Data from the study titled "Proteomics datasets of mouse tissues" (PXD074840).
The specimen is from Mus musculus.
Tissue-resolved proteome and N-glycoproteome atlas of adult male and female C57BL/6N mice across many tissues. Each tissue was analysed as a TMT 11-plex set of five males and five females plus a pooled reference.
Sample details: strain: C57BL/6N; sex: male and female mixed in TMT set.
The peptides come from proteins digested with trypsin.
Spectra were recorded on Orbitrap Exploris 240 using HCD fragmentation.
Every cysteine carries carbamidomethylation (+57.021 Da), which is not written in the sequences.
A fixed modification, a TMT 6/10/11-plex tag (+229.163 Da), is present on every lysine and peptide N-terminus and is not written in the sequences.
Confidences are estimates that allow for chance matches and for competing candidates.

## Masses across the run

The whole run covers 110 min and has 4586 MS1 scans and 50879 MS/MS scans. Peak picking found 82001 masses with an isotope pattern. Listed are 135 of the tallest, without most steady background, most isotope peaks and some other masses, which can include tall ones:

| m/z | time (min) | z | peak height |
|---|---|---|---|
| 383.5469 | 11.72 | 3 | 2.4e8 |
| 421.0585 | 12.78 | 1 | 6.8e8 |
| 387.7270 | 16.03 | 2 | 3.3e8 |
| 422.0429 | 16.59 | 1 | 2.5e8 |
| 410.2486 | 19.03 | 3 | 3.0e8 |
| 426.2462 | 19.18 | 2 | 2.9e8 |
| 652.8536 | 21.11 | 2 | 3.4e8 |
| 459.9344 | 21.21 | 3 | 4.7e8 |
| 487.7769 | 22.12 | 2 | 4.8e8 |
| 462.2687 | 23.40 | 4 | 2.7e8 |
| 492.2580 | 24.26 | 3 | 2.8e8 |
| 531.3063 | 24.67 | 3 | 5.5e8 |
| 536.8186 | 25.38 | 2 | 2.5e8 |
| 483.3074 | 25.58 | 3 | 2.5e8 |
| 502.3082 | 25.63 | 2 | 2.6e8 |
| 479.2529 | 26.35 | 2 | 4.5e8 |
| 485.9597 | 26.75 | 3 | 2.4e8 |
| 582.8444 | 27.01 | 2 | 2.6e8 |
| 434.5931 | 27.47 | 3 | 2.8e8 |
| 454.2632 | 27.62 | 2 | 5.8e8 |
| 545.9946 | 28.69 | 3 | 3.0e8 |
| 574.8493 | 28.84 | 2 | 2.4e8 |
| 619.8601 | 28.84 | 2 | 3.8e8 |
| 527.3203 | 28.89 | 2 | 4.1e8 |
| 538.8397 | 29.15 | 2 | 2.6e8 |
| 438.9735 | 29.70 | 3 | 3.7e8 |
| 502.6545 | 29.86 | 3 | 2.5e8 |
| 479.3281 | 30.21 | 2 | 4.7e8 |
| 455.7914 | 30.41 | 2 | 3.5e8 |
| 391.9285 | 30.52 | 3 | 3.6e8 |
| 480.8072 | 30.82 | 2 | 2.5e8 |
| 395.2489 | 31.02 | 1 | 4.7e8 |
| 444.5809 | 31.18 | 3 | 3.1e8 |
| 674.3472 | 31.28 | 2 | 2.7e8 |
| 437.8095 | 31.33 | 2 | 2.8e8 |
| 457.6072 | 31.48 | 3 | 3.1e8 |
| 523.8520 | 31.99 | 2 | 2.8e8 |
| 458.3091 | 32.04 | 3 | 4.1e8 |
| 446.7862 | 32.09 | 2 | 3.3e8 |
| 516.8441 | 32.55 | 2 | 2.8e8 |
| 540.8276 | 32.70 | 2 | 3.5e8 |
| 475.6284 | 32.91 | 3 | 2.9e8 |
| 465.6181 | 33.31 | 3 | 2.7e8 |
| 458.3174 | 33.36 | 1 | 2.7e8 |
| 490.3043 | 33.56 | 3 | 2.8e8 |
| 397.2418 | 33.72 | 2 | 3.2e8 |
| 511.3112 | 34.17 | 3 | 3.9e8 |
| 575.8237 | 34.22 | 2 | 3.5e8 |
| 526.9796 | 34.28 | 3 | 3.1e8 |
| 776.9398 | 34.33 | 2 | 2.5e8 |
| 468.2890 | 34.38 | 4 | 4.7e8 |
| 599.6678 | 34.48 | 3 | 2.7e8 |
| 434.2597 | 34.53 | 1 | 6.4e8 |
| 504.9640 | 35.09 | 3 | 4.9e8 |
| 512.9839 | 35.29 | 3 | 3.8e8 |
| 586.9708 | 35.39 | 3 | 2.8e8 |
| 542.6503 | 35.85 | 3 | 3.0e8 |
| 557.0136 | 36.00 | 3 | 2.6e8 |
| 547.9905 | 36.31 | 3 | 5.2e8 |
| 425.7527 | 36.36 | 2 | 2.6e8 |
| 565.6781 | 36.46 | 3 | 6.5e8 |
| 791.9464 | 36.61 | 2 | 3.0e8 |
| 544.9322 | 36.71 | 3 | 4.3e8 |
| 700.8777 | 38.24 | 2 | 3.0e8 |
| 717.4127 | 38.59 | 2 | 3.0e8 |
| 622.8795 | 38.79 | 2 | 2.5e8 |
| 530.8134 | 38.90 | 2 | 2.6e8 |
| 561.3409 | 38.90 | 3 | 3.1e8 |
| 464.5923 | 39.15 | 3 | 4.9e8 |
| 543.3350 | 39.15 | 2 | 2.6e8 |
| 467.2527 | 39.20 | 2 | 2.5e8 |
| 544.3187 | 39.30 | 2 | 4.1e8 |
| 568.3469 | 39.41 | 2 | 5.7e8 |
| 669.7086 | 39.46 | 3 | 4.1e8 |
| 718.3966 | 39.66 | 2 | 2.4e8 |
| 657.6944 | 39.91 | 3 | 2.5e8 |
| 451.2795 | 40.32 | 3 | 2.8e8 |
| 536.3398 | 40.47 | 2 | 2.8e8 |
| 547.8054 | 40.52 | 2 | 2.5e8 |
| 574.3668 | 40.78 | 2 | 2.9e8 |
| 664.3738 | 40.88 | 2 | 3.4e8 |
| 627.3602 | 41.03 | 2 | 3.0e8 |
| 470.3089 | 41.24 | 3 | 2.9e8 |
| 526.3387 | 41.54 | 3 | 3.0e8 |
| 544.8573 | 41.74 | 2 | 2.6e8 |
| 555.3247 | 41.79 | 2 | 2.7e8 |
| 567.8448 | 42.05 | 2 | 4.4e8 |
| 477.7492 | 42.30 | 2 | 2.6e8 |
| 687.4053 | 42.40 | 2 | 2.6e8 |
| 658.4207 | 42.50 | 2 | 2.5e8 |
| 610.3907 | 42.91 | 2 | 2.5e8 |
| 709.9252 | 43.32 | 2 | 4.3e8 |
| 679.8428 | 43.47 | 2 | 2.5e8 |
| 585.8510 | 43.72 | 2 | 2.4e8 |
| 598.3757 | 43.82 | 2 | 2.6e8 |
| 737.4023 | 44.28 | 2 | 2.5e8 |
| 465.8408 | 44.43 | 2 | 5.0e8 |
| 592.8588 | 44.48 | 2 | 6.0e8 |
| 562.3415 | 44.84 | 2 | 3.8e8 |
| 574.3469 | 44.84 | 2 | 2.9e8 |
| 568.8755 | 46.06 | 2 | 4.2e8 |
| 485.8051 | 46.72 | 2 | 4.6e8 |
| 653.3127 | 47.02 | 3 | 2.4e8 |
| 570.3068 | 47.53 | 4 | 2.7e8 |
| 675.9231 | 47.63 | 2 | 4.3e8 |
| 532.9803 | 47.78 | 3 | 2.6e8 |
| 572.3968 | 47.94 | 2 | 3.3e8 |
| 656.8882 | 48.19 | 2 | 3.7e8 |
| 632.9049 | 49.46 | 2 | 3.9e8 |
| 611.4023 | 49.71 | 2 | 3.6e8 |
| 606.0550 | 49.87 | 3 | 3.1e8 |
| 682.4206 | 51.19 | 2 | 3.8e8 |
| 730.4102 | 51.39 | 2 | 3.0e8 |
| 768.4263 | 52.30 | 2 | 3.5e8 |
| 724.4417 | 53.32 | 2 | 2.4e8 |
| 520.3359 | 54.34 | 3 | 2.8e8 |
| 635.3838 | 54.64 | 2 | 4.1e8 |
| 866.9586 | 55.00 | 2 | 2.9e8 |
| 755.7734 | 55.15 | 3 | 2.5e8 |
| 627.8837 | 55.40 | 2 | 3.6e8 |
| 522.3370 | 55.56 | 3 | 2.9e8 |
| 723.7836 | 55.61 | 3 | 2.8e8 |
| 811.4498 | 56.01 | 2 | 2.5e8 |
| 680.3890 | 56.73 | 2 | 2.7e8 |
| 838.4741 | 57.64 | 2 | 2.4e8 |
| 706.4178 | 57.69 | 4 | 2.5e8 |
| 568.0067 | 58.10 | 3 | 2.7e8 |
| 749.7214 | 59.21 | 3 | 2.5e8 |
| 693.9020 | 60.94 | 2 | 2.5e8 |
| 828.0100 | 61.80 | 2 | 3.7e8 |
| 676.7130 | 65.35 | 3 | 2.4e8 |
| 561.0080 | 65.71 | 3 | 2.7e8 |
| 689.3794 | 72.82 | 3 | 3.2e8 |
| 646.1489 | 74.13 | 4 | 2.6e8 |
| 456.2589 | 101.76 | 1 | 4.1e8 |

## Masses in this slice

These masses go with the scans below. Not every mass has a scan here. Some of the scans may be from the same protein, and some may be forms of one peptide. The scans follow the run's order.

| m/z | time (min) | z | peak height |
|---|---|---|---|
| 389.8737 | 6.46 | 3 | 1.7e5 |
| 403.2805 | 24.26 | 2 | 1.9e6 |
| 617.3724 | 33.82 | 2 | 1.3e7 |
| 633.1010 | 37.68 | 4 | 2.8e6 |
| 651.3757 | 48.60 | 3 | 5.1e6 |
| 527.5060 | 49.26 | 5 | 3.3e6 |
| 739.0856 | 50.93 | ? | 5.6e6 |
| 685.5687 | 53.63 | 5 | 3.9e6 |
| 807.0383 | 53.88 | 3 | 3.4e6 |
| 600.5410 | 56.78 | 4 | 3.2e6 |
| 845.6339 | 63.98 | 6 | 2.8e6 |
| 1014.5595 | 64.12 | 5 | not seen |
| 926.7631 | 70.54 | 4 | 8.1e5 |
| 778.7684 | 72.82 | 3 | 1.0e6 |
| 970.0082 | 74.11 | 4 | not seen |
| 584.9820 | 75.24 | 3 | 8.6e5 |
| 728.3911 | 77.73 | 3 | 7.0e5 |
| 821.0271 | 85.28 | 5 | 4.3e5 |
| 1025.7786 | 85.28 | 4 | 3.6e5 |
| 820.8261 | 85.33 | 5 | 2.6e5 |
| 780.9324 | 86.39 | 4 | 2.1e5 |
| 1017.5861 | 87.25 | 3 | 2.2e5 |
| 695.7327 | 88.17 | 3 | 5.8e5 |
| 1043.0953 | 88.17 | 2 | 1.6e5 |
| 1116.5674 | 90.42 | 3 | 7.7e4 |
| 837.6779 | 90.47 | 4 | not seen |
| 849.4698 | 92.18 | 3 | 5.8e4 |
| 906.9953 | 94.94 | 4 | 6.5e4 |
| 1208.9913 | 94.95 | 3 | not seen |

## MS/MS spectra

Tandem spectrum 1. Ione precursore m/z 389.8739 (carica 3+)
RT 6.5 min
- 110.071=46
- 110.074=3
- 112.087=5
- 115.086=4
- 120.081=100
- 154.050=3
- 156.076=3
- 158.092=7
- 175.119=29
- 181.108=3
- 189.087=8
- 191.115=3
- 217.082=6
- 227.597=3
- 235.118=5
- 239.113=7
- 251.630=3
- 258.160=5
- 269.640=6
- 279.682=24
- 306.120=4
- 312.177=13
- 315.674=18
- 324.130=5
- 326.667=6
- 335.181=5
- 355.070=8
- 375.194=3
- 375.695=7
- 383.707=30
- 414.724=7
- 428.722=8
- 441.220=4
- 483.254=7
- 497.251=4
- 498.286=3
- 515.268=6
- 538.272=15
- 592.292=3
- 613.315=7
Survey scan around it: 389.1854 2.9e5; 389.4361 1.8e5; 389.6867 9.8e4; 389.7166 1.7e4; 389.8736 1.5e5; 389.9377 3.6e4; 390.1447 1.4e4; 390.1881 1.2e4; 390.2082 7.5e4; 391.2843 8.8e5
Rank 1: ERDPEHR
Estimated confidence: firm, 99%
Not ruled out: n/a
Peak identities: 175.119 [y1] | 312.177 [y2] | 441.220 [y3] | 538.272 [y4] | 269.640 [y4 2+] | 258.160 [b2 2+] | 315.674 [b3 2+] | 428.722 [b5 2+] | 497.251 [b6 2+] | 158.092 [y1-NH3] | 498.286 [b2-NH3] | 613.315 [b3-NH3] | 110.071 [immonium H] | 112.087 [immonium R-NH3]

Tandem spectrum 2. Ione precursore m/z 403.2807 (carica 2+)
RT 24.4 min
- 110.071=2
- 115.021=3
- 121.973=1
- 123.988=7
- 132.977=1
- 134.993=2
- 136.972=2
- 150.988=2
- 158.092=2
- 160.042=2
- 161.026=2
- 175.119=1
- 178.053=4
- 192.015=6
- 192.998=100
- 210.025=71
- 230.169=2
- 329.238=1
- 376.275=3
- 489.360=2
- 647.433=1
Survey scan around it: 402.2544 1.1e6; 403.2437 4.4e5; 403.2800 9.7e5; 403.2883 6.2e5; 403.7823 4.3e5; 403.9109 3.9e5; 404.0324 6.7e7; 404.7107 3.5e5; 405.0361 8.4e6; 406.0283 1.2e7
Rank 1: not identified

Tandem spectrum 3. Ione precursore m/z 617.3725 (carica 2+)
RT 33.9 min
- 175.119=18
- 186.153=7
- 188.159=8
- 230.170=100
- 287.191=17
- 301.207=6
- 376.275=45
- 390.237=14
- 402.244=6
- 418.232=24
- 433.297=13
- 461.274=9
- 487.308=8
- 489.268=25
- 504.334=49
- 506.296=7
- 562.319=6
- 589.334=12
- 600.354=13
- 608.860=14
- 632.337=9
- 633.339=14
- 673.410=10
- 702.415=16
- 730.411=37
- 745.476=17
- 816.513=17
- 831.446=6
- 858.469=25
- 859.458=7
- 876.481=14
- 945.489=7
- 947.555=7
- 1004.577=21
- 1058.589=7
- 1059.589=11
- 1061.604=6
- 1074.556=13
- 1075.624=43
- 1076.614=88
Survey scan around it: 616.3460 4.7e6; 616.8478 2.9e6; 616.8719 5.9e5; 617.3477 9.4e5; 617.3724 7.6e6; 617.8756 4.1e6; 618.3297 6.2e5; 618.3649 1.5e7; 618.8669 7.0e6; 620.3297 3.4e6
Rank 1: GMAQIQK
Estimated confidence: firm, 98%
Not ruled out: n/a
Peak identities: 376.275 [y1] | 504.334 [y2] | 745.476 [y4] | 816.513 [y5] | 947.555 [y6] | 287.191 [b1] | 418.232 [b2] | 489.268 [b3] | 730.411 [b5] | 858.469 [b6] | 487.308 [y2-NH3] | 390.237 [a2] | 461.274 [a3] | 702.415 [a5] | 608.860 [prec-NH3 2+] | 230.170 [intact tag]

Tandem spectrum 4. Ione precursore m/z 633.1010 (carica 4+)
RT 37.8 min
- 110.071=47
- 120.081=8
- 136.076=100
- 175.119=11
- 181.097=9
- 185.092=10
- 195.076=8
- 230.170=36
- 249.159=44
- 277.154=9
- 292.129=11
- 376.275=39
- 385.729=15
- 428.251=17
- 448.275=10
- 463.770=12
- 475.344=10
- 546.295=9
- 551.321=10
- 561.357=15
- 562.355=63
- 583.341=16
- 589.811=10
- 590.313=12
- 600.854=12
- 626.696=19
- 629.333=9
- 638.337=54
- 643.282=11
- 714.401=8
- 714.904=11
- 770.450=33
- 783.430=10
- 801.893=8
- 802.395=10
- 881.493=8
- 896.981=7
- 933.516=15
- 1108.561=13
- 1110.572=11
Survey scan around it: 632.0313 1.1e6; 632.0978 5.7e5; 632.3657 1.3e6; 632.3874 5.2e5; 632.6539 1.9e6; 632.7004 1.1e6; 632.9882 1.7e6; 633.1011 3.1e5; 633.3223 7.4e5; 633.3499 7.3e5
Rank 1: none found

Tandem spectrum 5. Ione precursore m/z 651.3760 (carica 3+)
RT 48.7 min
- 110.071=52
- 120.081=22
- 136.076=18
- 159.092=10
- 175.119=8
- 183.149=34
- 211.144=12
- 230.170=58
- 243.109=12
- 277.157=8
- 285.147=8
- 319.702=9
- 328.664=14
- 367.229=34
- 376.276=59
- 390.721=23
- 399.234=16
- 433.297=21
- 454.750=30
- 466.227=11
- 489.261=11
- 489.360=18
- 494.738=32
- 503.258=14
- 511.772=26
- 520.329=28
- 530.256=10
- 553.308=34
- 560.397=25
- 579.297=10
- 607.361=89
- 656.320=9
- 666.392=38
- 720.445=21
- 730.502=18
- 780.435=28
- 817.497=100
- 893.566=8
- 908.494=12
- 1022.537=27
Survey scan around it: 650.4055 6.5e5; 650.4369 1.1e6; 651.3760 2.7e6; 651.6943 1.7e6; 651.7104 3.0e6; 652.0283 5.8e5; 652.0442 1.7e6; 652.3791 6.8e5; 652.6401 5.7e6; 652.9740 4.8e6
Rank 1: HWLNQNLPISSGK
Estimated confidence: firm, 99%
Not ruled out: n/a
Peak identities: 376.276 [y1] | 433.297 [y2] | 520.329 [y3] | 607.361 [y4] | 720.445 [y5] | 817.497 [y6] | 367.229 [b1] | 553.308 [b2] | 277.157 [b2 2+] | 666.392 [b3] | 780.435 [b4] | 390.721 [b4 2+] | 908.494 [b5] | 454.750 [b5 2+] | 1022.537 [b6] | 511.772 [b6 2+] | 503.258 [b6-NH3 2+] | 183.149 [internal LP-CO] | 211.144 [internal LP] | 243.109 [internal NQ] | 110.071 [immonium H] | 159.092 [immonium W] | 230.170 [intact tag]

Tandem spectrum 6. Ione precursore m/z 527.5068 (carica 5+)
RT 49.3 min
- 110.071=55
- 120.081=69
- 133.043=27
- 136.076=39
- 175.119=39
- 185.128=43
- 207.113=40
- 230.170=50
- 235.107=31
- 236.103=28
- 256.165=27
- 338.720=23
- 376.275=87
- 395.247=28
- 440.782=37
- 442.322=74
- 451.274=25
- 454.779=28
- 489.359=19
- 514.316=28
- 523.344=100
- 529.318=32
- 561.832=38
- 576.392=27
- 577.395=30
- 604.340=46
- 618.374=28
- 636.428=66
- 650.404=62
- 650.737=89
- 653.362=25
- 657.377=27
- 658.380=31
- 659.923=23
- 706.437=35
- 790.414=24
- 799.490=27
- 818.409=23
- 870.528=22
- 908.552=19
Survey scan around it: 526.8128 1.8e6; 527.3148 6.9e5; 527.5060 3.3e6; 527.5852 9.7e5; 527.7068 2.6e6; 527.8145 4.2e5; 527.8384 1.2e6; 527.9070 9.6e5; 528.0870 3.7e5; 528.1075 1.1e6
Rank 1: VIPHFTATADAFKEDRK
Estimated confidence: good, 90%
Not ruled out: n/a
Peak identities: 376.275 [y1] | 451.274 [y7 3+] | 604.340 [y12 3+] | 653.362 [y13 3+] | 442.322 [b2] | 338.720 [b4 2+] | 110.071 [immonium H] | 120.081 [immonium F] | 230.170 [intact tag]

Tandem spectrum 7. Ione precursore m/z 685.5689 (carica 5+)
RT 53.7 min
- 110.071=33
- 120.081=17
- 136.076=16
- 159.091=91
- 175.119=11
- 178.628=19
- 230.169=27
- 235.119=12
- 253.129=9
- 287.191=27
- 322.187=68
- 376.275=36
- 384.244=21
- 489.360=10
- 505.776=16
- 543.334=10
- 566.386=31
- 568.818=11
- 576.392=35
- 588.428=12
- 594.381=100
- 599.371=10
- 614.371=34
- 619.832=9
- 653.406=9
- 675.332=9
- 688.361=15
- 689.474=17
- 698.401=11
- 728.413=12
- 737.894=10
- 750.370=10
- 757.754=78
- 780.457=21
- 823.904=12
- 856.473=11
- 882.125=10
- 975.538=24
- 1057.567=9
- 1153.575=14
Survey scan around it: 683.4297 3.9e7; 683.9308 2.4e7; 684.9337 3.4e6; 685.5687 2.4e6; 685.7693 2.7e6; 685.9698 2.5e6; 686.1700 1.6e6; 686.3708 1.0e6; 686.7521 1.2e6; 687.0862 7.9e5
Rank 1: GPPLWEEDPGAKDVVHIDSEKDFR
Estimated confidence: good, 90%
Not ruled out: n/a
Peak identities: 175.119 [y1] | 322.187 [y2] | 505.776 [y6 2+] | 619.832 [y8 2+] | 688.361 [y9 2+] | 737.894 [y10 2+] | 757.754 [y16 3+] | 882.125 [y19 3+] | 287.191 [b1] | 384.244 [b2] | 594.381 [b4] | 780.457 [b5] | 1153.575 [b8] | 566.386 [a4] | 698.401 [internal PGAKD] | 110.071 [immonium H] | 120.081 [immonium F] | 159.091 [immonium W] | 230.169 [intact tag]

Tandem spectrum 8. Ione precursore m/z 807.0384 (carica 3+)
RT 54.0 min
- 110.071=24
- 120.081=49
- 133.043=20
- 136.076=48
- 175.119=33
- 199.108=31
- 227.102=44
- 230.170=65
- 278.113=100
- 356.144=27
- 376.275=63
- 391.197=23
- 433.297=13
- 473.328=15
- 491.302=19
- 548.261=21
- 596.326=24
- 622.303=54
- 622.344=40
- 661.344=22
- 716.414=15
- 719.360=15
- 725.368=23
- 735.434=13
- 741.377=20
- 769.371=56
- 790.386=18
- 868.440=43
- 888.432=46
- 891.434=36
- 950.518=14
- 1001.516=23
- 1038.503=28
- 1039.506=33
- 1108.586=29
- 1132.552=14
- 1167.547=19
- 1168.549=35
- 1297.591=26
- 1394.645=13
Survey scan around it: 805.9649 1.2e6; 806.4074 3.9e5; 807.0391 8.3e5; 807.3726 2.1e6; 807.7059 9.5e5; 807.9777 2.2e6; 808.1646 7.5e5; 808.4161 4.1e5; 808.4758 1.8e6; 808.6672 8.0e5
Rank 1: DYNFVN(+0.98)GSCMLYEANHVR
Estimated confidence: tentative, 45%
Not ruled out: n/a
Peak identities: 175.119 [y1] | 596.326 [y5] | 725.368 [y6] | 888.432 [y7] | 1001.516 [y8] | 1132.552 [y9] | 622.303 [b3] | 769.371 [b4] | 868.440 [b5] | 741.377 [a4] | 110.071 [immonium H] | 120.081 [immonium F] | 133.043 [immonium C(cam)] | 136.076 [immonium Y] | 230.170 [intact tag]

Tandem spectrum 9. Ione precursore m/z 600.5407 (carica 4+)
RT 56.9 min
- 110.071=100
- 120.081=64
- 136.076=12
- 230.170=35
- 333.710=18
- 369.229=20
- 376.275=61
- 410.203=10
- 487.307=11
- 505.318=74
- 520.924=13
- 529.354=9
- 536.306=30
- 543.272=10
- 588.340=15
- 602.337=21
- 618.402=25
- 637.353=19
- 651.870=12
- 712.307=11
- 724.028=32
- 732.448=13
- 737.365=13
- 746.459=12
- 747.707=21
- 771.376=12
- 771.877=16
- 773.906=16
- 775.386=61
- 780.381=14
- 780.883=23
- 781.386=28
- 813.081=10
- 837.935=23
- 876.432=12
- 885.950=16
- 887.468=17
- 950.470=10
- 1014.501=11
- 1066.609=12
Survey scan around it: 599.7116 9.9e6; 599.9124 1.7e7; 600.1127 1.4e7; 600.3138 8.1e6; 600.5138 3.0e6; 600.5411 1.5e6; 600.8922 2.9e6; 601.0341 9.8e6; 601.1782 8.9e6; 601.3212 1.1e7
Rank 1: IELFHYQDGAFHMQYDR
Estimated confidence: tentative, 60%
Not ruled out: n/a
Peak identities: 712.307 [y5] | 732.448 [b4] | 110.071 [immonium H] | 120.081 [immonium F] | 136.076 [immonium Y] | 230.170 [intact tag]

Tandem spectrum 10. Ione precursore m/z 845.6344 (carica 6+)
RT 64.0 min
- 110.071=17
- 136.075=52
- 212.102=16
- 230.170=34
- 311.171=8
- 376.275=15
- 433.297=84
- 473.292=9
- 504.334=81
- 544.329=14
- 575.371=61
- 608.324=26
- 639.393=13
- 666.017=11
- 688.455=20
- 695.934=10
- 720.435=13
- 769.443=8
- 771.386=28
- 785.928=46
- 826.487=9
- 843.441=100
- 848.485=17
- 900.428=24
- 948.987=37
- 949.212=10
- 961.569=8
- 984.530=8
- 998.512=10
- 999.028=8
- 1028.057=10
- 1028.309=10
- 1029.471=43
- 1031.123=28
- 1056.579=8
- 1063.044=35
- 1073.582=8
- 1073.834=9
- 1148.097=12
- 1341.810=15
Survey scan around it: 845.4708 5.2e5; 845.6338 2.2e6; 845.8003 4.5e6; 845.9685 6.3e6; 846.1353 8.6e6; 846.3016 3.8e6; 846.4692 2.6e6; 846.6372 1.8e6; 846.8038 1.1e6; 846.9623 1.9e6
Rank 1: AYGSYEELAKDPNVEVAYIATQHPQHKPAVLLCLAAGK
Estimated confidence: firm, 99%
Not ruled out: n/a
Peak identities: 376.275 [y1] | 433.297 [y2] | 504.334 [y3] | 575.371 [y4] | 688.455 [y5] | 848.485 [y6] | 961.569 [y7] | 1341.810 [y11] | 1031.123 [y15 2+] | 949.212 [y22 3+] | 608.324 [b4] | 771.386 [b5] | 900.428 [b6] | 1029.471 [b7] | 785.928 [b10 2+] | 843.441 [b11 2+] | 948.987 [b13 2+] | 1063.044 [b15 2+] | 1148.097 [b17 2+] | 212.102 [internal PN] | 311.171 [internal PNV] | 473.292 [internal KD] | 544.329 [internal AKD] | 720.435 [internal PQHK] | 110.071 [immonium H] | 136.075 [immonium Y] | 230.170 [intact tag]

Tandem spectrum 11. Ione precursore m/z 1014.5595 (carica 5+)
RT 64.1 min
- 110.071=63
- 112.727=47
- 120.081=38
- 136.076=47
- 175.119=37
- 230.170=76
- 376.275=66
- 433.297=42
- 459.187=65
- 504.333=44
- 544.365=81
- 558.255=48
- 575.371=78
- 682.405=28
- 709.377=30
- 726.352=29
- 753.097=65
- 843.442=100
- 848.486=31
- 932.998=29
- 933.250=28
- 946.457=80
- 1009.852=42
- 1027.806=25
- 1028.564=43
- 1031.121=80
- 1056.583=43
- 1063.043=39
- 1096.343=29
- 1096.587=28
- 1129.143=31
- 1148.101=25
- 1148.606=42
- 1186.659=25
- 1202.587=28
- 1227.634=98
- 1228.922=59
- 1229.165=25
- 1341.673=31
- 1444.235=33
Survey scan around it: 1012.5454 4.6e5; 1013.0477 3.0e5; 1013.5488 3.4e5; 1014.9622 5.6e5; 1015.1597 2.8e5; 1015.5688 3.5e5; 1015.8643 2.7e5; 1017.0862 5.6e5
Same neutral mass as scan 10, at another charge and at about the same time. Shared peaks include scan 10's b15 2+, b17 2+, y1, y2, y3, y4, y6 and y15 2+.
Rank 1: AYGSYEELAKDPNVEVAYIATQHPQHKPAVLLCLAAGK
Estimated confidence: tentative, 60%
Not ruled out: n/a
Peak identities: 376.275 [y1] | 433.297 [y2] | 504.333 [y3] | 575.371 [y4] | 848.486 [y6] | 1031.121 [y15 2+] | 843.442 [b11 2+] | 1063.043 [b15 2+] | 1148.101 [b17 2+] | 110.071 [immonium H] | 136.076 [immonium Y] | 230.170 [intact tag] | 1148.606 [b17 2+ isotope]

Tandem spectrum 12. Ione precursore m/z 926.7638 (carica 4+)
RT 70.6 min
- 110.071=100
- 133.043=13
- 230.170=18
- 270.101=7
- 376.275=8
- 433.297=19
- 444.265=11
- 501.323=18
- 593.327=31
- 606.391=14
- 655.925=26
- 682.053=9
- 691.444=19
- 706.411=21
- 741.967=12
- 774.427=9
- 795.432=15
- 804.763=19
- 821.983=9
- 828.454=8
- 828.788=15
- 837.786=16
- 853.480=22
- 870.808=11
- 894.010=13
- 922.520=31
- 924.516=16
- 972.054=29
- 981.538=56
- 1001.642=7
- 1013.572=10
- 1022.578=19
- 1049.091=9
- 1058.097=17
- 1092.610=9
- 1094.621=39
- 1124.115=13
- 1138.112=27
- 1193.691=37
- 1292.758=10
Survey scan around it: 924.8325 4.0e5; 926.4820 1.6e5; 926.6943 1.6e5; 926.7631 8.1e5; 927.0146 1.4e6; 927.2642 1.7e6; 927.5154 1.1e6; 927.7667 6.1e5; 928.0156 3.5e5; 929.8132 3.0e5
Rank 1: VDLSKPLVATCGSGVTACHVVLGAFLCGK
Estimated confidence: firm, 99%
Not ruled out: n/a
Peak identities: 376.275 [y1] | 433.297 [y2] | 593.327 [y3] | 706.411 [y4] | 853.480 [y5] | 924.516 [y6] | 981.538 [y7] | 1094.621 [y8] | 1193.691 [y9] | 1292.758 [y10] | 795.432 [y12 2+] | 444.265 [b2] | 1001.642 [b5] | 501.323 [b5 2+] | 606.391 [b7 2+] | 655.925 [b8 2+] | 691.444 [b9 2+] | 741.967 [b10 2+] | 821.983 [b11 2+] | 894.010 [b13 2+] | 922.520 [b14 2+] | 972.054 [b15 2+] | 1022.578 [b16 2+] | 1058.097 [b17 2+] | 1138.112 [b18 2+] | 804.763 [b19 3+] | 837.786 [b20 3+] | 870.808 [b21 3+] | 1013.572 [b16-H2O 2+] | 1049.091 [b17-H2O 2+] | 110.071 [immonium H] | 133.043 [immonium C(cam)] | 230.170 [intact tag]

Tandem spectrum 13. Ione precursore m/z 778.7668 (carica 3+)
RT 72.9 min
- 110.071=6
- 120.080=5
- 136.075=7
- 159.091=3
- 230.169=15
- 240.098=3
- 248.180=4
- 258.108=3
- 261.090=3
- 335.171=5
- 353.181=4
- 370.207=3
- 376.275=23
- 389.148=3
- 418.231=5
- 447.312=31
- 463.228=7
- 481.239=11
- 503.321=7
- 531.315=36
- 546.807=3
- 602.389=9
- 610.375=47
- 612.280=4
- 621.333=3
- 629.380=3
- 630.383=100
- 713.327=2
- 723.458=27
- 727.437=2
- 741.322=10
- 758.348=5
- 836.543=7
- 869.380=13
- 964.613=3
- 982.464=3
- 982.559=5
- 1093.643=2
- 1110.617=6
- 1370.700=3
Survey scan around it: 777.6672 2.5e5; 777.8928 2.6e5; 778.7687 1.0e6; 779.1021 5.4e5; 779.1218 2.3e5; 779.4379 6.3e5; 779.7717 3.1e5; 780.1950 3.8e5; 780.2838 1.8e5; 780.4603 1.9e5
Rank 1: MGLVPPGTQMEQLLYAK
Estimated confidence: firm, 99%
Not ruled out: n/a
Peak identities: 376.275 [y1] | 447.312 [y2] | 610.375 [y3] | 723.458 [y4] | 836.543 [y5] | 1093.643 [y7] | 418.231 [b2] | 531.315 [b3] | 630.383 [b4] | 727.437 [b5] | 982.559 [b8] | 1110.617 [b9] | 1370.700 [b11] | 503.321 [a3] | 602.389 [a4] | 240.098 [internal EQ-H2O] | 258.108 [internal EQ] | 261.090 [internal ME] | 353.181 [internal PPGT] | 389.148 [internal QME] | 481.239 [internal PPGTQ] | 612.280 [internal PPGTQM] | 136.075 [immonium Y] | 230.169 [intact tag]

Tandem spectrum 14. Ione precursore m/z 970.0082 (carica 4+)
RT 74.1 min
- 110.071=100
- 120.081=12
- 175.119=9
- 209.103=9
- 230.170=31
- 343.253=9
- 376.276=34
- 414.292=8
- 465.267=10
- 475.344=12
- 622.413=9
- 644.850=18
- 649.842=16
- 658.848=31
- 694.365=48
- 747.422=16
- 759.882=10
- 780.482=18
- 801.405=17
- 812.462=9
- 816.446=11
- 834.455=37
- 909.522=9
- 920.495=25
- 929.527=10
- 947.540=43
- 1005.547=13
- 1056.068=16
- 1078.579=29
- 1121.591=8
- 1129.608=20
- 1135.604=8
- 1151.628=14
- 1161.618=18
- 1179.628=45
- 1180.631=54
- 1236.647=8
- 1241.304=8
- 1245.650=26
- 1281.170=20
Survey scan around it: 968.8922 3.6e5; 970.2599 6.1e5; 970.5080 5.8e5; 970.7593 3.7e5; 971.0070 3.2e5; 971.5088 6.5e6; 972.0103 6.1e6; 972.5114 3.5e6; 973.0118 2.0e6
Rank 1: LAFGESLMTHAMTFTAVSEKDNQEGTFVK
Estimated confidence: firm, 99%
Not ruled out: n/a
Peak identities: 376.276 [y1] | 475.344 [y2] | 622.413 [y3] | 780.482 [y5] | 909.522 [y6] | 1151.628 [y8] | 812.462 [y10 2+] | 920.495 [y12 2+] | 1005.547 [y14 2+] | 1056.068 [y15 2+] | 1129.608 [y16 2+] | 1245.650 [y18 2+] | 1281.170 [y19 2+] | 343.253 [b1] | 414.292 [b2] | 747.422 [b5] | 834.455 [b6] | 947.540 [b7] | 1078.579 [b8] | 1179.628 [b9] | 658.848 [b10 2+] | 694.365 [b11 2+] | 759.882 [b12 2+] | 1236.647 [y18-H2O 2+] | 816.446 [b6-H2O] | 929.527 [b7-H2O] | 1161.618 [b9-H2O] | 649.842 [b10-H2O 2+] | 801.405 [b13-H2O 2+] | 209.103 [internal HA] | 110.071 [immonium H] | 120.081 [immonium F] | 230.170 [intact tag] | 1180.631 [b9 isotope]

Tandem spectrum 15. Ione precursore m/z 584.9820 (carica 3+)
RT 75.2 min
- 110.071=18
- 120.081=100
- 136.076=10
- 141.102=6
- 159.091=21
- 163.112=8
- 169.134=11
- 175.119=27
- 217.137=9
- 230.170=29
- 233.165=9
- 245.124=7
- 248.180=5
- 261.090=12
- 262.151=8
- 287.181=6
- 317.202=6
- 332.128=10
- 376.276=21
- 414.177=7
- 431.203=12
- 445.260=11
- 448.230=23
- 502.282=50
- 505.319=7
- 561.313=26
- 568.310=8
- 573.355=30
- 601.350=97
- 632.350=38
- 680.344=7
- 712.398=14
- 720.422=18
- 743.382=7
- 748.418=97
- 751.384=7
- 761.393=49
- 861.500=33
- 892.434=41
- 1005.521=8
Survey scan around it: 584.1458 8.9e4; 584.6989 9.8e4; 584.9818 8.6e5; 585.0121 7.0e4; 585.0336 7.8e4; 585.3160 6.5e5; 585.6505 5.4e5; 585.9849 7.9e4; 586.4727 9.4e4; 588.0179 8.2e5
Rank 1: SQGVFLMEAIWSR
Estimated confidence: firm, 99%
Not ruled out: n/a
Peak identities: 175.119 [y1] | 262.151 [y2] | 448.230 [y3] | 561.313 [y4] | 632.350 [y5] | 761.393 [y6] | 892.434 [y7] | 1005.521 [y8] | 317.202 [b1] | 445.260 [b2] | 502.282 [b3] | 601.350 [b4] | 748.418 [b5] | 861.500 [b6] | 245.124 [y2-NH3] | 431.203 [y3-NH3] | 743.382 [y6-H2O] | 573.355 [a4] | 720.422 [a5] | 261.090 [internal ME] | 332.128 [internal MEA] | 120.081 [immonium F] | 159.091 [immonium W] | 230.170 [intact tag]

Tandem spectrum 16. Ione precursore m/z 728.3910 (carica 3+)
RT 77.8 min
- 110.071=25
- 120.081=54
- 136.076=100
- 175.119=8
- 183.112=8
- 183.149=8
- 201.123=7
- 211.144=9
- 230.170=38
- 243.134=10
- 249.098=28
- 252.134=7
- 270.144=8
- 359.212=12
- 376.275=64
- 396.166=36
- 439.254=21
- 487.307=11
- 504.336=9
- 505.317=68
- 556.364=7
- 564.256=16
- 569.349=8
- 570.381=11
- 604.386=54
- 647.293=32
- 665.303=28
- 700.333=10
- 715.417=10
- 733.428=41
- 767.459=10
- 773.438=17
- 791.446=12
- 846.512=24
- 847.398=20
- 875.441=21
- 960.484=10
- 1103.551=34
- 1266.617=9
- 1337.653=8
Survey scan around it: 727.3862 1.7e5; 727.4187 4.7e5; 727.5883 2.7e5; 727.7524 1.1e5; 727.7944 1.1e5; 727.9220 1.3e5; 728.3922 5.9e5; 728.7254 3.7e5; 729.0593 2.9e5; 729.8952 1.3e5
Rank 1: CYFFLNAFVDTAQK at M+1
Estimated confidence: tentative, 60%
Not ruled out: n/a
Peak identities: 376.275 [y1] | 504.336 [y2] | 791.446 [y5] | 700.333 [b3] | 847.398 [b4] | 960.484 [b5] | 487.307 [y2-NH3] | 773.438 [y5-H2O] | 120.081 [immonium F] | 136.076 [immonium Y] | 230.170 [intact tag]

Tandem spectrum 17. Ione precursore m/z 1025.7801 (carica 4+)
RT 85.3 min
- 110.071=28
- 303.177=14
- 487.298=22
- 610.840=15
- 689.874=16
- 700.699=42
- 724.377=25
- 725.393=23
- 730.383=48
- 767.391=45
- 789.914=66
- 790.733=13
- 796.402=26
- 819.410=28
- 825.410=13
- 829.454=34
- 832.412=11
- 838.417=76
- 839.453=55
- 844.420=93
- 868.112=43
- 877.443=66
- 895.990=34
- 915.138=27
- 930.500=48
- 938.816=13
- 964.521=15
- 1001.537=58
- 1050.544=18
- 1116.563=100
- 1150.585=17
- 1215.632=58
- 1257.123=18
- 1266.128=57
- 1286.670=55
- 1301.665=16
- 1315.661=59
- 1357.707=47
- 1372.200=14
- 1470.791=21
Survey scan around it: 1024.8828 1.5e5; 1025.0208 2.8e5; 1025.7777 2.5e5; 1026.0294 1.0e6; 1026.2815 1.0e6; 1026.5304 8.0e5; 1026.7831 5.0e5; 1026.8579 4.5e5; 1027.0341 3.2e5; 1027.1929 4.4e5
Rank 1: MKPEFESAAEVLHGDAESSGVLAAVDATVNEALAGR
Estimated confidence: firm, 99%
Not ruled out: n/a
Peak identities: 303.177 [y3] | 487.298 [y5] | 730.383 [y7] | 829.454 [y8] | 930.500 [y9] | 1001.537 [y10] | 1116.563 [y11] | 1215.632 [y12] | 1286.670 [y13] | 1357.707 [y14] | 1470.791 [y15] | 610.840 [b6 2+] | 689.874 [b8 2+] | 725.393 [b9 2+] | 789.914 [b10 2+] | 839.453 [b11 2+] | 895.990 [b12 2+] | 964.521 [b13 2+] | 1050.544 [b15 2+] | 700.699 [b15 3+] | 724.377 [b16 3+] | 1150.585 [b17 2+] | 767.391 [b17 3+] | 796.402 [b18 3+] | 825.410 [b19 3+] | 1266.128 [b20 2+] | 844.420 [b20 3+] | 1315.661 [b21 2+] | 877.443 [b21 3+] | 1372.200 [b22 2+] | 915.138 [b22 3+] | 938.816 [b23 3+] | 1257.123 [b20-H2O 2+] | 110.071 [immonium H]

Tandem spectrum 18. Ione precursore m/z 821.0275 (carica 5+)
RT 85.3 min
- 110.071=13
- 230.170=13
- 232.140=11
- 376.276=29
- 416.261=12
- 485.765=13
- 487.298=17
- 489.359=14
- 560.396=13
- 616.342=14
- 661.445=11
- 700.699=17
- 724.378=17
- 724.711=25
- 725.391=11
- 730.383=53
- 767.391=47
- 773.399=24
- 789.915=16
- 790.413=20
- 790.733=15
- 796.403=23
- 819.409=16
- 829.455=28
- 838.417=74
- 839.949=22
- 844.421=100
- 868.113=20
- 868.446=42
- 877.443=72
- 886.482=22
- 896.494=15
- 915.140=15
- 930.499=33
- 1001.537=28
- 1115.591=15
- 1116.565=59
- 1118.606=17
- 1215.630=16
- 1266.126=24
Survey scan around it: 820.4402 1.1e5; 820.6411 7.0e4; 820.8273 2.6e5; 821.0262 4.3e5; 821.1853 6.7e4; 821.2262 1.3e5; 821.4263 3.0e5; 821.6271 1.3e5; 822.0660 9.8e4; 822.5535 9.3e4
Rank 1: MKPEFESAAEVLHGDAESSGVLAAVDATVNEALAGR at M+1
Estimated confidence: firm, 99%
Not ruled out: n/a
Peak identities: 232.140 [y2] | 416.261 [y4] | 487.298 [y5] | 616.342 [y6] | 730.383 [y7] | 829.455 [y8] | 930.499 [y9] | 1001.537 [y10] | 1116.565 [y11] | 1215.630 [y12] | 725.391 [b9 2+] | 789.915 [b10 2+] | 700.699 [b15 3+] | 724.378 [b16 3+] | 767.391 [b17 3+] | 796.403 [b18 3+] | 1266.126 [b20 2+] | 844.421 [b20 3+] | 877.443 [b21 3+] | 915.140 [b22 3+] | 110.071 [immonium H] | 230.170 [intact tag] | 724.711 [b16 3+ isotope] | 790.413 [b10 2+ isotope]

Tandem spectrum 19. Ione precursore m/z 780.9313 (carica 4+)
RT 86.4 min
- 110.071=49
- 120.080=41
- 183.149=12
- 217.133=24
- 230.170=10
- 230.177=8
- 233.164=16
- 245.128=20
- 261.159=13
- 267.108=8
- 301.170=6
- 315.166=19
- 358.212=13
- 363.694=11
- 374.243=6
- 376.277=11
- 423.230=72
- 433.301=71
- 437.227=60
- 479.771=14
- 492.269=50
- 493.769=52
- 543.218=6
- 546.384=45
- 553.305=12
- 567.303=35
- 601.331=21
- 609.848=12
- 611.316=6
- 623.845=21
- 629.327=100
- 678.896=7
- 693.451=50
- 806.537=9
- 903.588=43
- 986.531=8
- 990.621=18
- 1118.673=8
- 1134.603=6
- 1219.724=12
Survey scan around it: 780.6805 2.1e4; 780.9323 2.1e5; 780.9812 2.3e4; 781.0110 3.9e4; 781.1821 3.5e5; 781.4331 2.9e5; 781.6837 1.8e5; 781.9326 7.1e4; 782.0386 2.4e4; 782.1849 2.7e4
Rank 1: FDHPFLFIIFEEHTQSPIFLGK
Estimated confidence: firm, 99%
Not ruled out: n/a
Peak identities: 376.277 [y1] | 433.301 [y2] | 546.384 [y3] | 693.451 [y4] | 806.537 [y5] | 903.588 [y6] | 990.621 [y7] | 1118.673 [y8] | 1219.724 [y9] | 678.896 [y10 2+] | 492.269 [b2] | 629.327 [b3] | 315.166 [b3 2+] | 363.694 [b4 2+] | 437.227 [b5 2+] | 986.531 [b6] | 493.769 [b6 2+] | 567.303 [b7 2+] | 623.845 [b8 2+] | 611.316 [b3-H2O] | 601.331 [a3] | 217.133 [internal PF-CO] | 233.164 [internal FL-CO] | 245.128 [internal PF] | 261.159 [internal FL] | 267.108 [internal EH] | 358.212 [internal PFL] | 374.243 [internal LFI] | 543.218 [internal FEEH] | 110.071 [immonium H] | 120.080 [immonium F] | 230.170 [intact tag]

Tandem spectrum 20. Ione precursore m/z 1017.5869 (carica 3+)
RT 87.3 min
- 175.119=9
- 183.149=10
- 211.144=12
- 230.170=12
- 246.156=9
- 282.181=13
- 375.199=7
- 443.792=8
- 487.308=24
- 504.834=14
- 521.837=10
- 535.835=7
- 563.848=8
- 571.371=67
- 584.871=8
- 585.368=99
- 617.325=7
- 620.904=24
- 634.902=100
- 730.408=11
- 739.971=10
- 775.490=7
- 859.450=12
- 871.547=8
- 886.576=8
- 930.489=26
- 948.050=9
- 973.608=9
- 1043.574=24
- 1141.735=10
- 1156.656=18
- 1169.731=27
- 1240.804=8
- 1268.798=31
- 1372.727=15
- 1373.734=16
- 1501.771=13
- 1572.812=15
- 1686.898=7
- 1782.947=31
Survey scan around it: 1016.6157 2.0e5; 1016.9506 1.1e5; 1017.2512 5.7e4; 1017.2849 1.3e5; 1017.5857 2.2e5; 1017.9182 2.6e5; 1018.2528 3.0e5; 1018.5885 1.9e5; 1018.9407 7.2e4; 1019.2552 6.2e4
Rank 1: GLKESPVVPLAESELLAEILEEAR
Estimated confidence: firm, 99%
Not ruled out: n/a
Peak identities: 175.119 [y1] | 246.156 [y2] | 375.199 [y3] | 617.325 [y5] | 730.408 [y6] | 859.450 [y7] | 930.489 [y8] | 1043.574 [y9] | 1156.656 [y10] | 1372.727 [y12] | 1501.771 [y13] | 1572.812 [y14] | 1782.947 [y16] | 886.576 [b4] | 443.792 [b4 2+] | 973.608 [b5] | 487.308 [b5 2+] | 535.835 [b6 2+] | 1169.731 [b7] | 585.368 [b7 2+] | 1268.798 [b8] | 634.902 [b8 2+] | 739.971 [b10 2+] | 775.490 [b11 2+] | 948.050 [b14 2+] | 1141.735 [a7] | 1240.804 [a8] | 183.149 [internal PL-CO] | 211.144 [internal PL] | 282.181 [internal PLA] | 230.170 [intact tag] | 1373.734 [y12 isotope]

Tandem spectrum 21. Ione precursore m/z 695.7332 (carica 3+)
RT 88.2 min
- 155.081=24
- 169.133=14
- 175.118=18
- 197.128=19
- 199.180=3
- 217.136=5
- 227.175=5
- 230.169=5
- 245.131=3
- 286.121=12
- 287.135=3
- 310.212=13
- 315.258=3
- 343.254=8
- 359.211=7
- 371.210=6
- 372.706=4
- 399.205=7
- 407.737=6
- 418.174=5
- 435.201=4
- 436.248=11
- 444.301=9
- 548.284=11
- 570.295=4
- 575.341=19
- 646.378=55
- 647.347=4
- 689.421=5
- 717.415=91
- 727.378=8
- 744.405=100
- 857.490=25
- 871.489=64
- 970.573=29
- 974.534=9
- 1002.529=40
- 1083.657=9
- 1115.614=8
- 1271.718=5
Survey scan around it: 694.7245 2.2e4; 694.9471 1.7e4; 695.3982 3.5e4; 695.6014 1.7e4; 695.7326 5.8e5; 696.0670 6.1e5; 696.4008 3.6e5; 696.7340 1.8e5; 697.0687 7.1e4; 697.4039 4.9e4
Rank 1: ITMAAPGMILLPVIMER
Estimated confidence: firm, 99%
Not ruled out: n/a
Peak identities: 175.118 [y1] | 435.201 [y3] | 548.284 [y4] | 647.347 [y5] | 744.405 [y6] | 372.706 [y6 2+] | 857.490 [y7] | 970.573 [y8] | 1083.657 [y9] | 1271.718 [y11] | 343.254 [b1] | 444.301 [b2] | 575.341 [b3] | 646.378 [b4] | 717.415 [b5] | 871.489 [b7] | 1002.529 [b8] | 1115.614 [b9] | 287.135 [y2-NH3] | 418.174 [y3-NH3] | 727.378 [y6-NH3] | 315.258 [a1] | 689.421 [a5] | 974.534 [a8] | 155.081 [internal PG] | 169.133 [internal PV-CO] | 197.128 [internal PV] | 199.180 [internal IL-CO] | 217.136 [internal MI-CO] | 227.175 [internal IL] | 245.131 [internal MI] | 286.121 [internal PGM] | 310.212 [internal LPV] | 399.205 [internal PGMI] | 570.295 [internal PVIME] | 230.169 [intact tag]

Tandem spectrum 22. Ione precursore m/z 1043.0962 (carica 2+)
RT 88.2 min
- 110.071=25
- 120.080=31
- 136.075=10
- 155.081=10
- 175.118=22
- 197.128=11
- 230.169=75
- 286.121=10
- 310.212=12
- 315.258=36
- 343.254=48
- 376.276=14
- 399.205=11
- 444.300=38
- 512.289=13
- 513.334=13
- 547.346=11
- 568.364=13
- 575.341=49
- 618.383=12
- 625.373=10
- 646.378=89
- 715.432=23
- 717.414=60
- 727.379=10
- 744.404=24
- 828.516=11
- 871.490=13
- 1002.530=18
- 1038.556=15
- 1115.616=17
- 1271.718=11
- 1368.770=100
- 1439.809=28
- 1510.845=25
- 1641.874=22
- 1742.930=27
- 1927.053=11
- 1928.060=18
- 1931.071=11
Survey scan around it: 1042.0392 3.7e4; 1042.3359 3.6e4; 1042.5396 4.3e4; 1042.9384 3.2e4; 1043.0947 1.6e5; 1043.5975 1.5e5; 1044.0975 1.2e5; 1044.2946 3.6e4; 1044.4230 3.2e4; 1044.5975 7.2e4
The same neutral mass as scan 21, in a different charge state and at about the same time. Recurring here: scan 21's b4, b5, b7, b8, b9, y1, y6 and y11.
Rank 1: ITMAAPGMILLPVIMER
Estimated confidence: firm, 99%
Not ruled out: n/a
Peak identities: 175.118 [y1] | 744.404 [y6] | 1271.718 [y11] | 1368.770 [y12] | 1439.809 [y13] | 1510.845 [y14] | 1641.874 [y15] | 1742.930 [y16] | 343.254 [b1] | 444.300 [b2] | 575.341 [b3] | 646.378 [b4] | 717.414 [b5] | 871.490 [b7] | 1002.530 [b8] | 1115.616 [b9] | 727.379 [y6-NH3] | 315.258 [a1] | 547.346 [a3] | 618.383 [a4] | 155.081 [internal PG] | 197.128 [internal PV] | 286.121 [internal PGM] | 310.212 [internal LPV] | 399.205 [internal PGMI] | 512.289 [internal PGMIL] | 625.373 [internal PGMILL] | 230.169 [intact tag]

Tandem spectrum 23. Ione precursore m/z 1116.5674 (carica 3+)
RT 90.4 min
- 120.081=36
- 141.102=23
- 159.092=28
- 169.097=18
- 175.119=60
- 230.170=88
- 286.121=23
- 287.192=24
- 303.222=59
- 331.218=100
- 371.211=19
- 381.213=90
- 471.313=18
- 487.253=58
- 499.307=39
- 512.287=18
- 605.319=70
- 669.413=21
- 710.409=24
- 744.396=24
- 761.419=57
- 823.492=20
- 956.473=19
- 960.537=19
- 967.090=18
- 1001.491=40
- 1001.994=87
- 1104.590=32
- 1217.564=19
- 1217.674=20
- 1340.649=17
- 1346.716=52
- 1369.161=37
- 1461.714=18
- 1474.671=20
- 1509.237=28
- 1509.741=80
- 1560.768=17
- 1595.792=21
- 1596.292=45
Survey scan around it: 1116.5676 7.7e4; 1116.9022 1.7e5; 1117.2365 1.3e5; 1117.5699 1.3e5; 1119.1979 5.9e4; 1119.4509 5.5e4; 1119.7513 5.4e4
Rank 1: TPALGGSFSGLEPMGLLWAMEPDRPFWR
Estimated confidence: good, 90%
Not ruled out: n/a
Peak identities: 175.119 [y1] | 605.319 [y4] | 761.419 [y5] | 381.213 [y5 2+] | 487.253 [y7 2+] | 1001.491 [y16 2+] | 1509.237 [y27 2+] | 331.218 [b1] | 499.307 [b3] | 669.413 [b5] | 960.537 [b8] | 1104.590 [b10] | 1217.674 [b11] | 1346.716 [b12] | 744.396 [y5-NH3] | 956.473 [y7-NH3] | 303.222 [a1] | 471.313 [a3] | 141.102 [internal PA-CO] | 169.097 [internal PA] | 286.121 [internal PMG] | 512.287 [internal PMGLL] | 120.081 [immonium F] | 159.092 [immonium W] | 230.170 [intact tag] | 1001.994 [y16 2+ isotope] | 1509.741 [y27 2+ isotope]

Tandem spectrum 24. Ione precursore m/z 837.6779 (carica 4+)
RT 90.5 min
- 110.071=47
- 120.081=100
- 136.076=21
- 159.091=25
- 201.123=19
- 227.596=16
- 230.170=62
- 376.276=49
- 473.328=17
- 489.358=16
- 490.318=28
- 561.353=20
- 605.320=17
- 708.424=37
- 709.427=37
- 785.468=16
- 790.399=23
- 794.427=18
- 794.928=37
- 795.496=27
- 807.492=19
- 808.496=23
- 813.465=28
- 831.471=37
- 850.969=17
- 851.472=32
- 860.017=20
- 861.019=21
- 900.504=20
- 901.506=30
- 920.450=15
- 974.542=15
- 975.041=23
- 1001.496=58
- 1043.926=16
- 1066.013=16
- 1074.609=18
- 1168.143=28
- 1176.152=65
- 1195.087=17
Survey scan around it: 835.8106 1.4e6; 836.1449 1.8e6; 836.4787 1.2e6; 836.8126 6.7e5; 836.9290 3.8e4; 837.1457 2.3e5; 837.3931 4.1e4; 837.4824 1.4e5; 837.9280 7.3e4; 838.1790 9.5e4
Rank 1: TPALGGSFSGLEPMGLLWAMEPDRPFWR
Estimated confidence: tentative, 60%
Not ruled out: n/a
Peak identities: 605.320 [y4] | 1001.496 [y16 2+] | 1066.013 [y17 2+] | 813.465 [b7] | 708.424 [b6-H2O] | 785.468 [a7] | 120.081 [immonium F] | 159.091 [immonium W] | 230.170 [intact tag]

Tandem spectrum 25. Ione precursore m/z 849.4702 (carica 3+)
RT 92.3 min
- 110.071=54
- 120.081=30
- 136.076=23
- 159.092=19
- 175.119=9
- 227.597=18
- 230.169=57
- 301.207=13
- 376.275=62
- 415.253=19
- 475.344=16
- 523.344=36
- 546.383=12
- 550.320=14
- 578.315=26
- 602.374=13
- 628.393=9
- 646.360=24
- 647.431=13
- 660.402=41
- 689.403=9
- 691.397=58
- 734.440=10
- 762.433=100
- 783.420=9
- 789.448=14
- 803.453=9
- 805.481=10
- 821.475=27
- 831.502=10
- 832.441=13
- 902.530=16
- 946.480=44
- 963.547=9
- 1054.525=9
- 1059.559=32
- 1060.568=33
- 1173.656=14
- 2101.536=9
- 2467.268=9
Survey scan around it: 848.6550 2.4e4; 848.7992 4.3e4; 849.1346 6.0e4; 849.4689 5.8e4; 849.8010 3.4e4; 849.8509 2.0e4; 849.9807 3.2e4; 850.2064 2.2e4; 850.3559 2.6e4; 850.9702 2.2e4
Rank 1: VWMWNLIQENVLEHFK at M+2
Estimated confidence: firm, 99%
Not ruled out: n/a
Peak identities: 376.275 [y1] | 523.344 [y2] | 660.402 [y3] | 789.448 [y4] | 902.530 [y5] | 646.360 [b3] | 832.441 [b4] | 946.480 [b5] | 1059.559 [b6] | 110.071 [immonium H] | 120.081 [immonium F] | 159.092 [immonium W] | 230.169 [intact tag] | 1060.568 [b6 isotope]

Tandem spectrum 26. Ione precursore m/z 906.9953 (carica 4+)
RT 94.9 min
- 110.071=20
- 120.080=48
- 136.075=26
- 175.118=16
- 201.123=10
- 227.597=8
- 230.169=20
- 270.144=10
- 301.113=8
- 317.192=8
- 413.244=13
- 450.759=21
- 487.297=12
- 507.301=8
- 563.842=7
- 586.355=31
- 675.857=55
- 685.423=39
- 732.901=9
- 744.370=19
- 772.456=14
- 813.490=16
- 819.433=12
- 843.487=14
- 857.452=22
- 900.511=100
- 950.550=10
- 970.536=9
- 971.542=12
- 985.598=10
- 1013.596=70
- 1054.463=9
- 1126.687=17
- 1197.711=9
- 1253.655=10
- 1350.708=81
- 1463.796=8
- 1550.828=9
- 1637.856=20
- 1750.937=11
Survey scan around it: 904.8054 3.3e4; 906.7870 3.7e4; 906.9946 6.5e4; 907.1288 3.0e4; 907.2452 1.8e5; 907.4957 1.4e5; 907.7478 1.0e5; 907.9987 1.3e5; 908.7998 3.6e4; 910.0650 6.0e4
Rank 1: WGIVSAGLIANDFTTVLSSLPSSEHQVVAVAAR
Estimated confidence: firm, 99%
Not ruled out: n/a
Peak identities: 175.118 [y1] | 317.192 [y3] | 487.297 [y5] | 813.490 [y8] | 950.550 [y9] | 1253.655 [y12] | 1350.708 [y13] | 675.857 [y13 2+] | 1463.796 [y14] | 1550.828 [y15] | 1637.856 [y16] | 819.433 [y16 2+] | 1750.937 [y17] | 586.355 [b3] | 685.423 [b4] | 772.456 [b5] | 843.487 [b6] | 900.511 [b7] | 1013.596 [b8] | 1126.687 [b9] | 1197.711 [b10] | 985.598 [a8] | 201.123 [internal TV] | 301.113 [internal AND] | 110.071 [immonium H] | 120.080 [immonium F] | 230.169 [intact tag]

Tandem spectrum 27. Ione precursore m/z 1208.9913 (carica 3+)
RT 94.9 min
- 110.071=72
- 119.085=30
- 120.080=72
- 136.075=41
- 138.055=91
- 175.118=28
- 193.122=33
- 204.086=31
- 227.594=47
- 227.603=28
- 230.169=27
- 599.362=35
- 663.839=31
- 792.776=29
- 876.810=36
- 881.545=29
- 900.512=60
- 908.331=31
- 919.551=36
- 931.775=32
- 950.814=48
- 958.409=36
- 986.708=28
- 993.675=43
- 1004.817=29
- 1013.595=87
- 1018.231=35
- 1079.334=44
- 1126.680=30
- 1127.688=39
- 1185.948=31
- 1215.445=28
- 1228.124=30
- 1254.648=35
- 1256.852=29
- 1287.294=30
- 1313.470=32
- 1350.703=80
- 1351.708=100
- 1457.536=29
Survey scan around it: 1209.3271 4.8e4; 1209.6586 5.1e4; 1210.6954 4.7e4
Same neutral mass as scan 26, at another charge and at about the same time. Recurring here: that scan's b7, b8, b9, y1 and y13.
Rank 1: WGIVSAGLIANDFTTVLSSLPSSEHQVVAVAAR
Estimated confidence: tentative, 60%
Not ruled out: n/a
Peak identities: 175.118 [y1] | 1350.703 [y13] | 900.512 [b7] | 1013.595 [b8] | 1126.680 [b9] | 110.071 [immonium H] | 120.080 [immonium F] | 230.169 [intact tag] | 1127.688 [b9 isotope] | 1351.708 [y13 isotope]

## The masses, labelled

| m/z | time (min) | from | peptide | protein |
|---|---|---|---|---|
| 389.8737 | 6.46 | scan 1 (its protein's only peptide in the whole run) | ERDPEHR | Vkorc1l1 (rests on one peptide) |
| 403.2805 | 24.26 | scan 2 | no label | - |
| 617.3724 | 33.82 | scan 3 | GMAQIQK | Dhdh |
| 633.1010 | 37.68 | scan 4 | no label | - |
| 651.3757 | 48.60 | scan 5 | HWLNQNLPISSGK | Mpst |
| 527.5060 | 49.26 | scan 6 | VIPHFTATADAFKEDRK | Pdia5 |
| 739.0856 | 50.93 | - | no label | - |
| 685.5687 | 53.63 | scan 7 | GPPLWEEDPGAKDVVHIDSEKDFR | Pdia5 |
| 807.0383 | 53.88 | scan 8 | DYNFVN(+0.98)GSCMLYEANHVR (only a guess) | Dhdh, if the peptide is right |
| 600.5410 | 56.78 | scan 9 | IELFHYQDGAFHMQYDR (uncertain) | Pdia5, if the peptide is right |
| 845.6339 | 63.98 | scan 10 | AYGSYEELAKDPNVEVAYIATQHPQHKPAVLLCLAAGK | Dhdh |
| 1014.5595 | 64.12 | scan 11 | AYGSYEELAKDPNVEVAYIATQHPQHKPAVLLCLAAGK (uncertain) | Dhdh, if the peptide is right |
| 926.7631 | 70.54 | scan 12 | VDLSKPLVATCGSGVTACHVVLGAFLCGK | Mpst |
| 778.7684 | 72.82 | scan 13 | MGLVPPGTQMEQLLYAK | Sfxn2 |
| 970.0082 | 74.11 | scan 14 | LAFGESLMTHAMTFTAVSEKDNQEGTFVK | Blmh |
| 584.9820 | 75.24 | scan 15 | SQGVFLMEAIWSR | Dhdh |
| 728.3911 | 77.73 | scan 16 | CYFFLNAFVDTAQK at M+1 (uncertain) | Blmh, if the peptide is right |
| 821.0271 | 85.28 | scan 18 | MKPEFESAAEVLHGDAESSGVLAAVDATVNEALAGR at M+1 | Pdia5 |
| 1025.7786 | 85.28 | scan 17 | MKPEFESAAEVLHGDAESSGVLAAVDATVNEALAGR | Pdia5 |
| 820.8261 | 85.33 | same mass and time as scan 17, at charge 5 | MKPEFESAAEVLHGDAESSGVLAAVDATVNEALAGR | Pdia5 |
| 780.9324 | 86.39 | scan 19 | FDHPFLFIIFEEHTQSPIFLGK | Serpina1a |
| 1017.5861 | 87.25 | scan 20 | GLKESPVVPLAESELLAEILEEAR | Dhdh |
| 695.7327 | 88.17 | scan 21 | ITMAAPGMILLPVIMER | Sfxn2 |
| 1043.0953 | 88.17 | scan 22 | ITMAAPGMILLPVIMER | Sfxn2 |
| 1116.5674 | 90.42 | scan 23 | TPALGGSFSGLEPMGLLWAMEPDRPFWR | Acot1 (or a close relative) |
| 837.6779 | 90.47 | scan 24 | TPALGGSFSGLEPMGLLWAMEPDRPFWR (uncertain) | Acot1 (or a close relative), if the peptide is right |
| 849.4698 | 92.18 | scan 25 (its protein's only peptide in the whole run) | VWMWNLIQENVLEHFK at M+2 | Mmaa (rests on one peptide) |
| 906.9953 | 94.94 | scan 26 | WGIVSAGLIANDFTTVLSSLPSSEHQVVAVAAR | Dhdh |
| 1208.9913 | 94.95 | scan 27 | WGIVSAGLIANDFTTVLSSLPSSEHQVVAVAAR (uncertain) | Dhdh, if the peptide is right |

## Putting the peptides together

- Scans 3, 10, 15, 20 and 26: 5 peptides of Trans-1,2-dihydrobenzene-1,2-diol dehydrogenase (Dhdh, Q9DBB8). These scans cover residues 5-37, 54-91, 115-127, 245-251 and 298-321 of its 333 residues. Scans 8, 11 and 27 may belong here too.
- Scans 5 and 12: 2 peptides of 3-mercaptopyruvate sulfurtransferase (Mpst, Q99J99). These scans cover residues 134-146 and 238-266 of its 297 residues.
- Scans 6, 7, 17 and 18: 3 peptides of Protein disulfide-isomerase A5 (Pdia5, Q921X9). These scans cover residues 138-161, 309-344 and 430-446 of its 517 residues. Scan 9 may belong here too.
- Scans 13, 21 and 22: 2 peptides of Sideroflexin-2 (Sfxn2, Q925N2). These scans cover residues 55-71 and 233-249 of its 322 residues.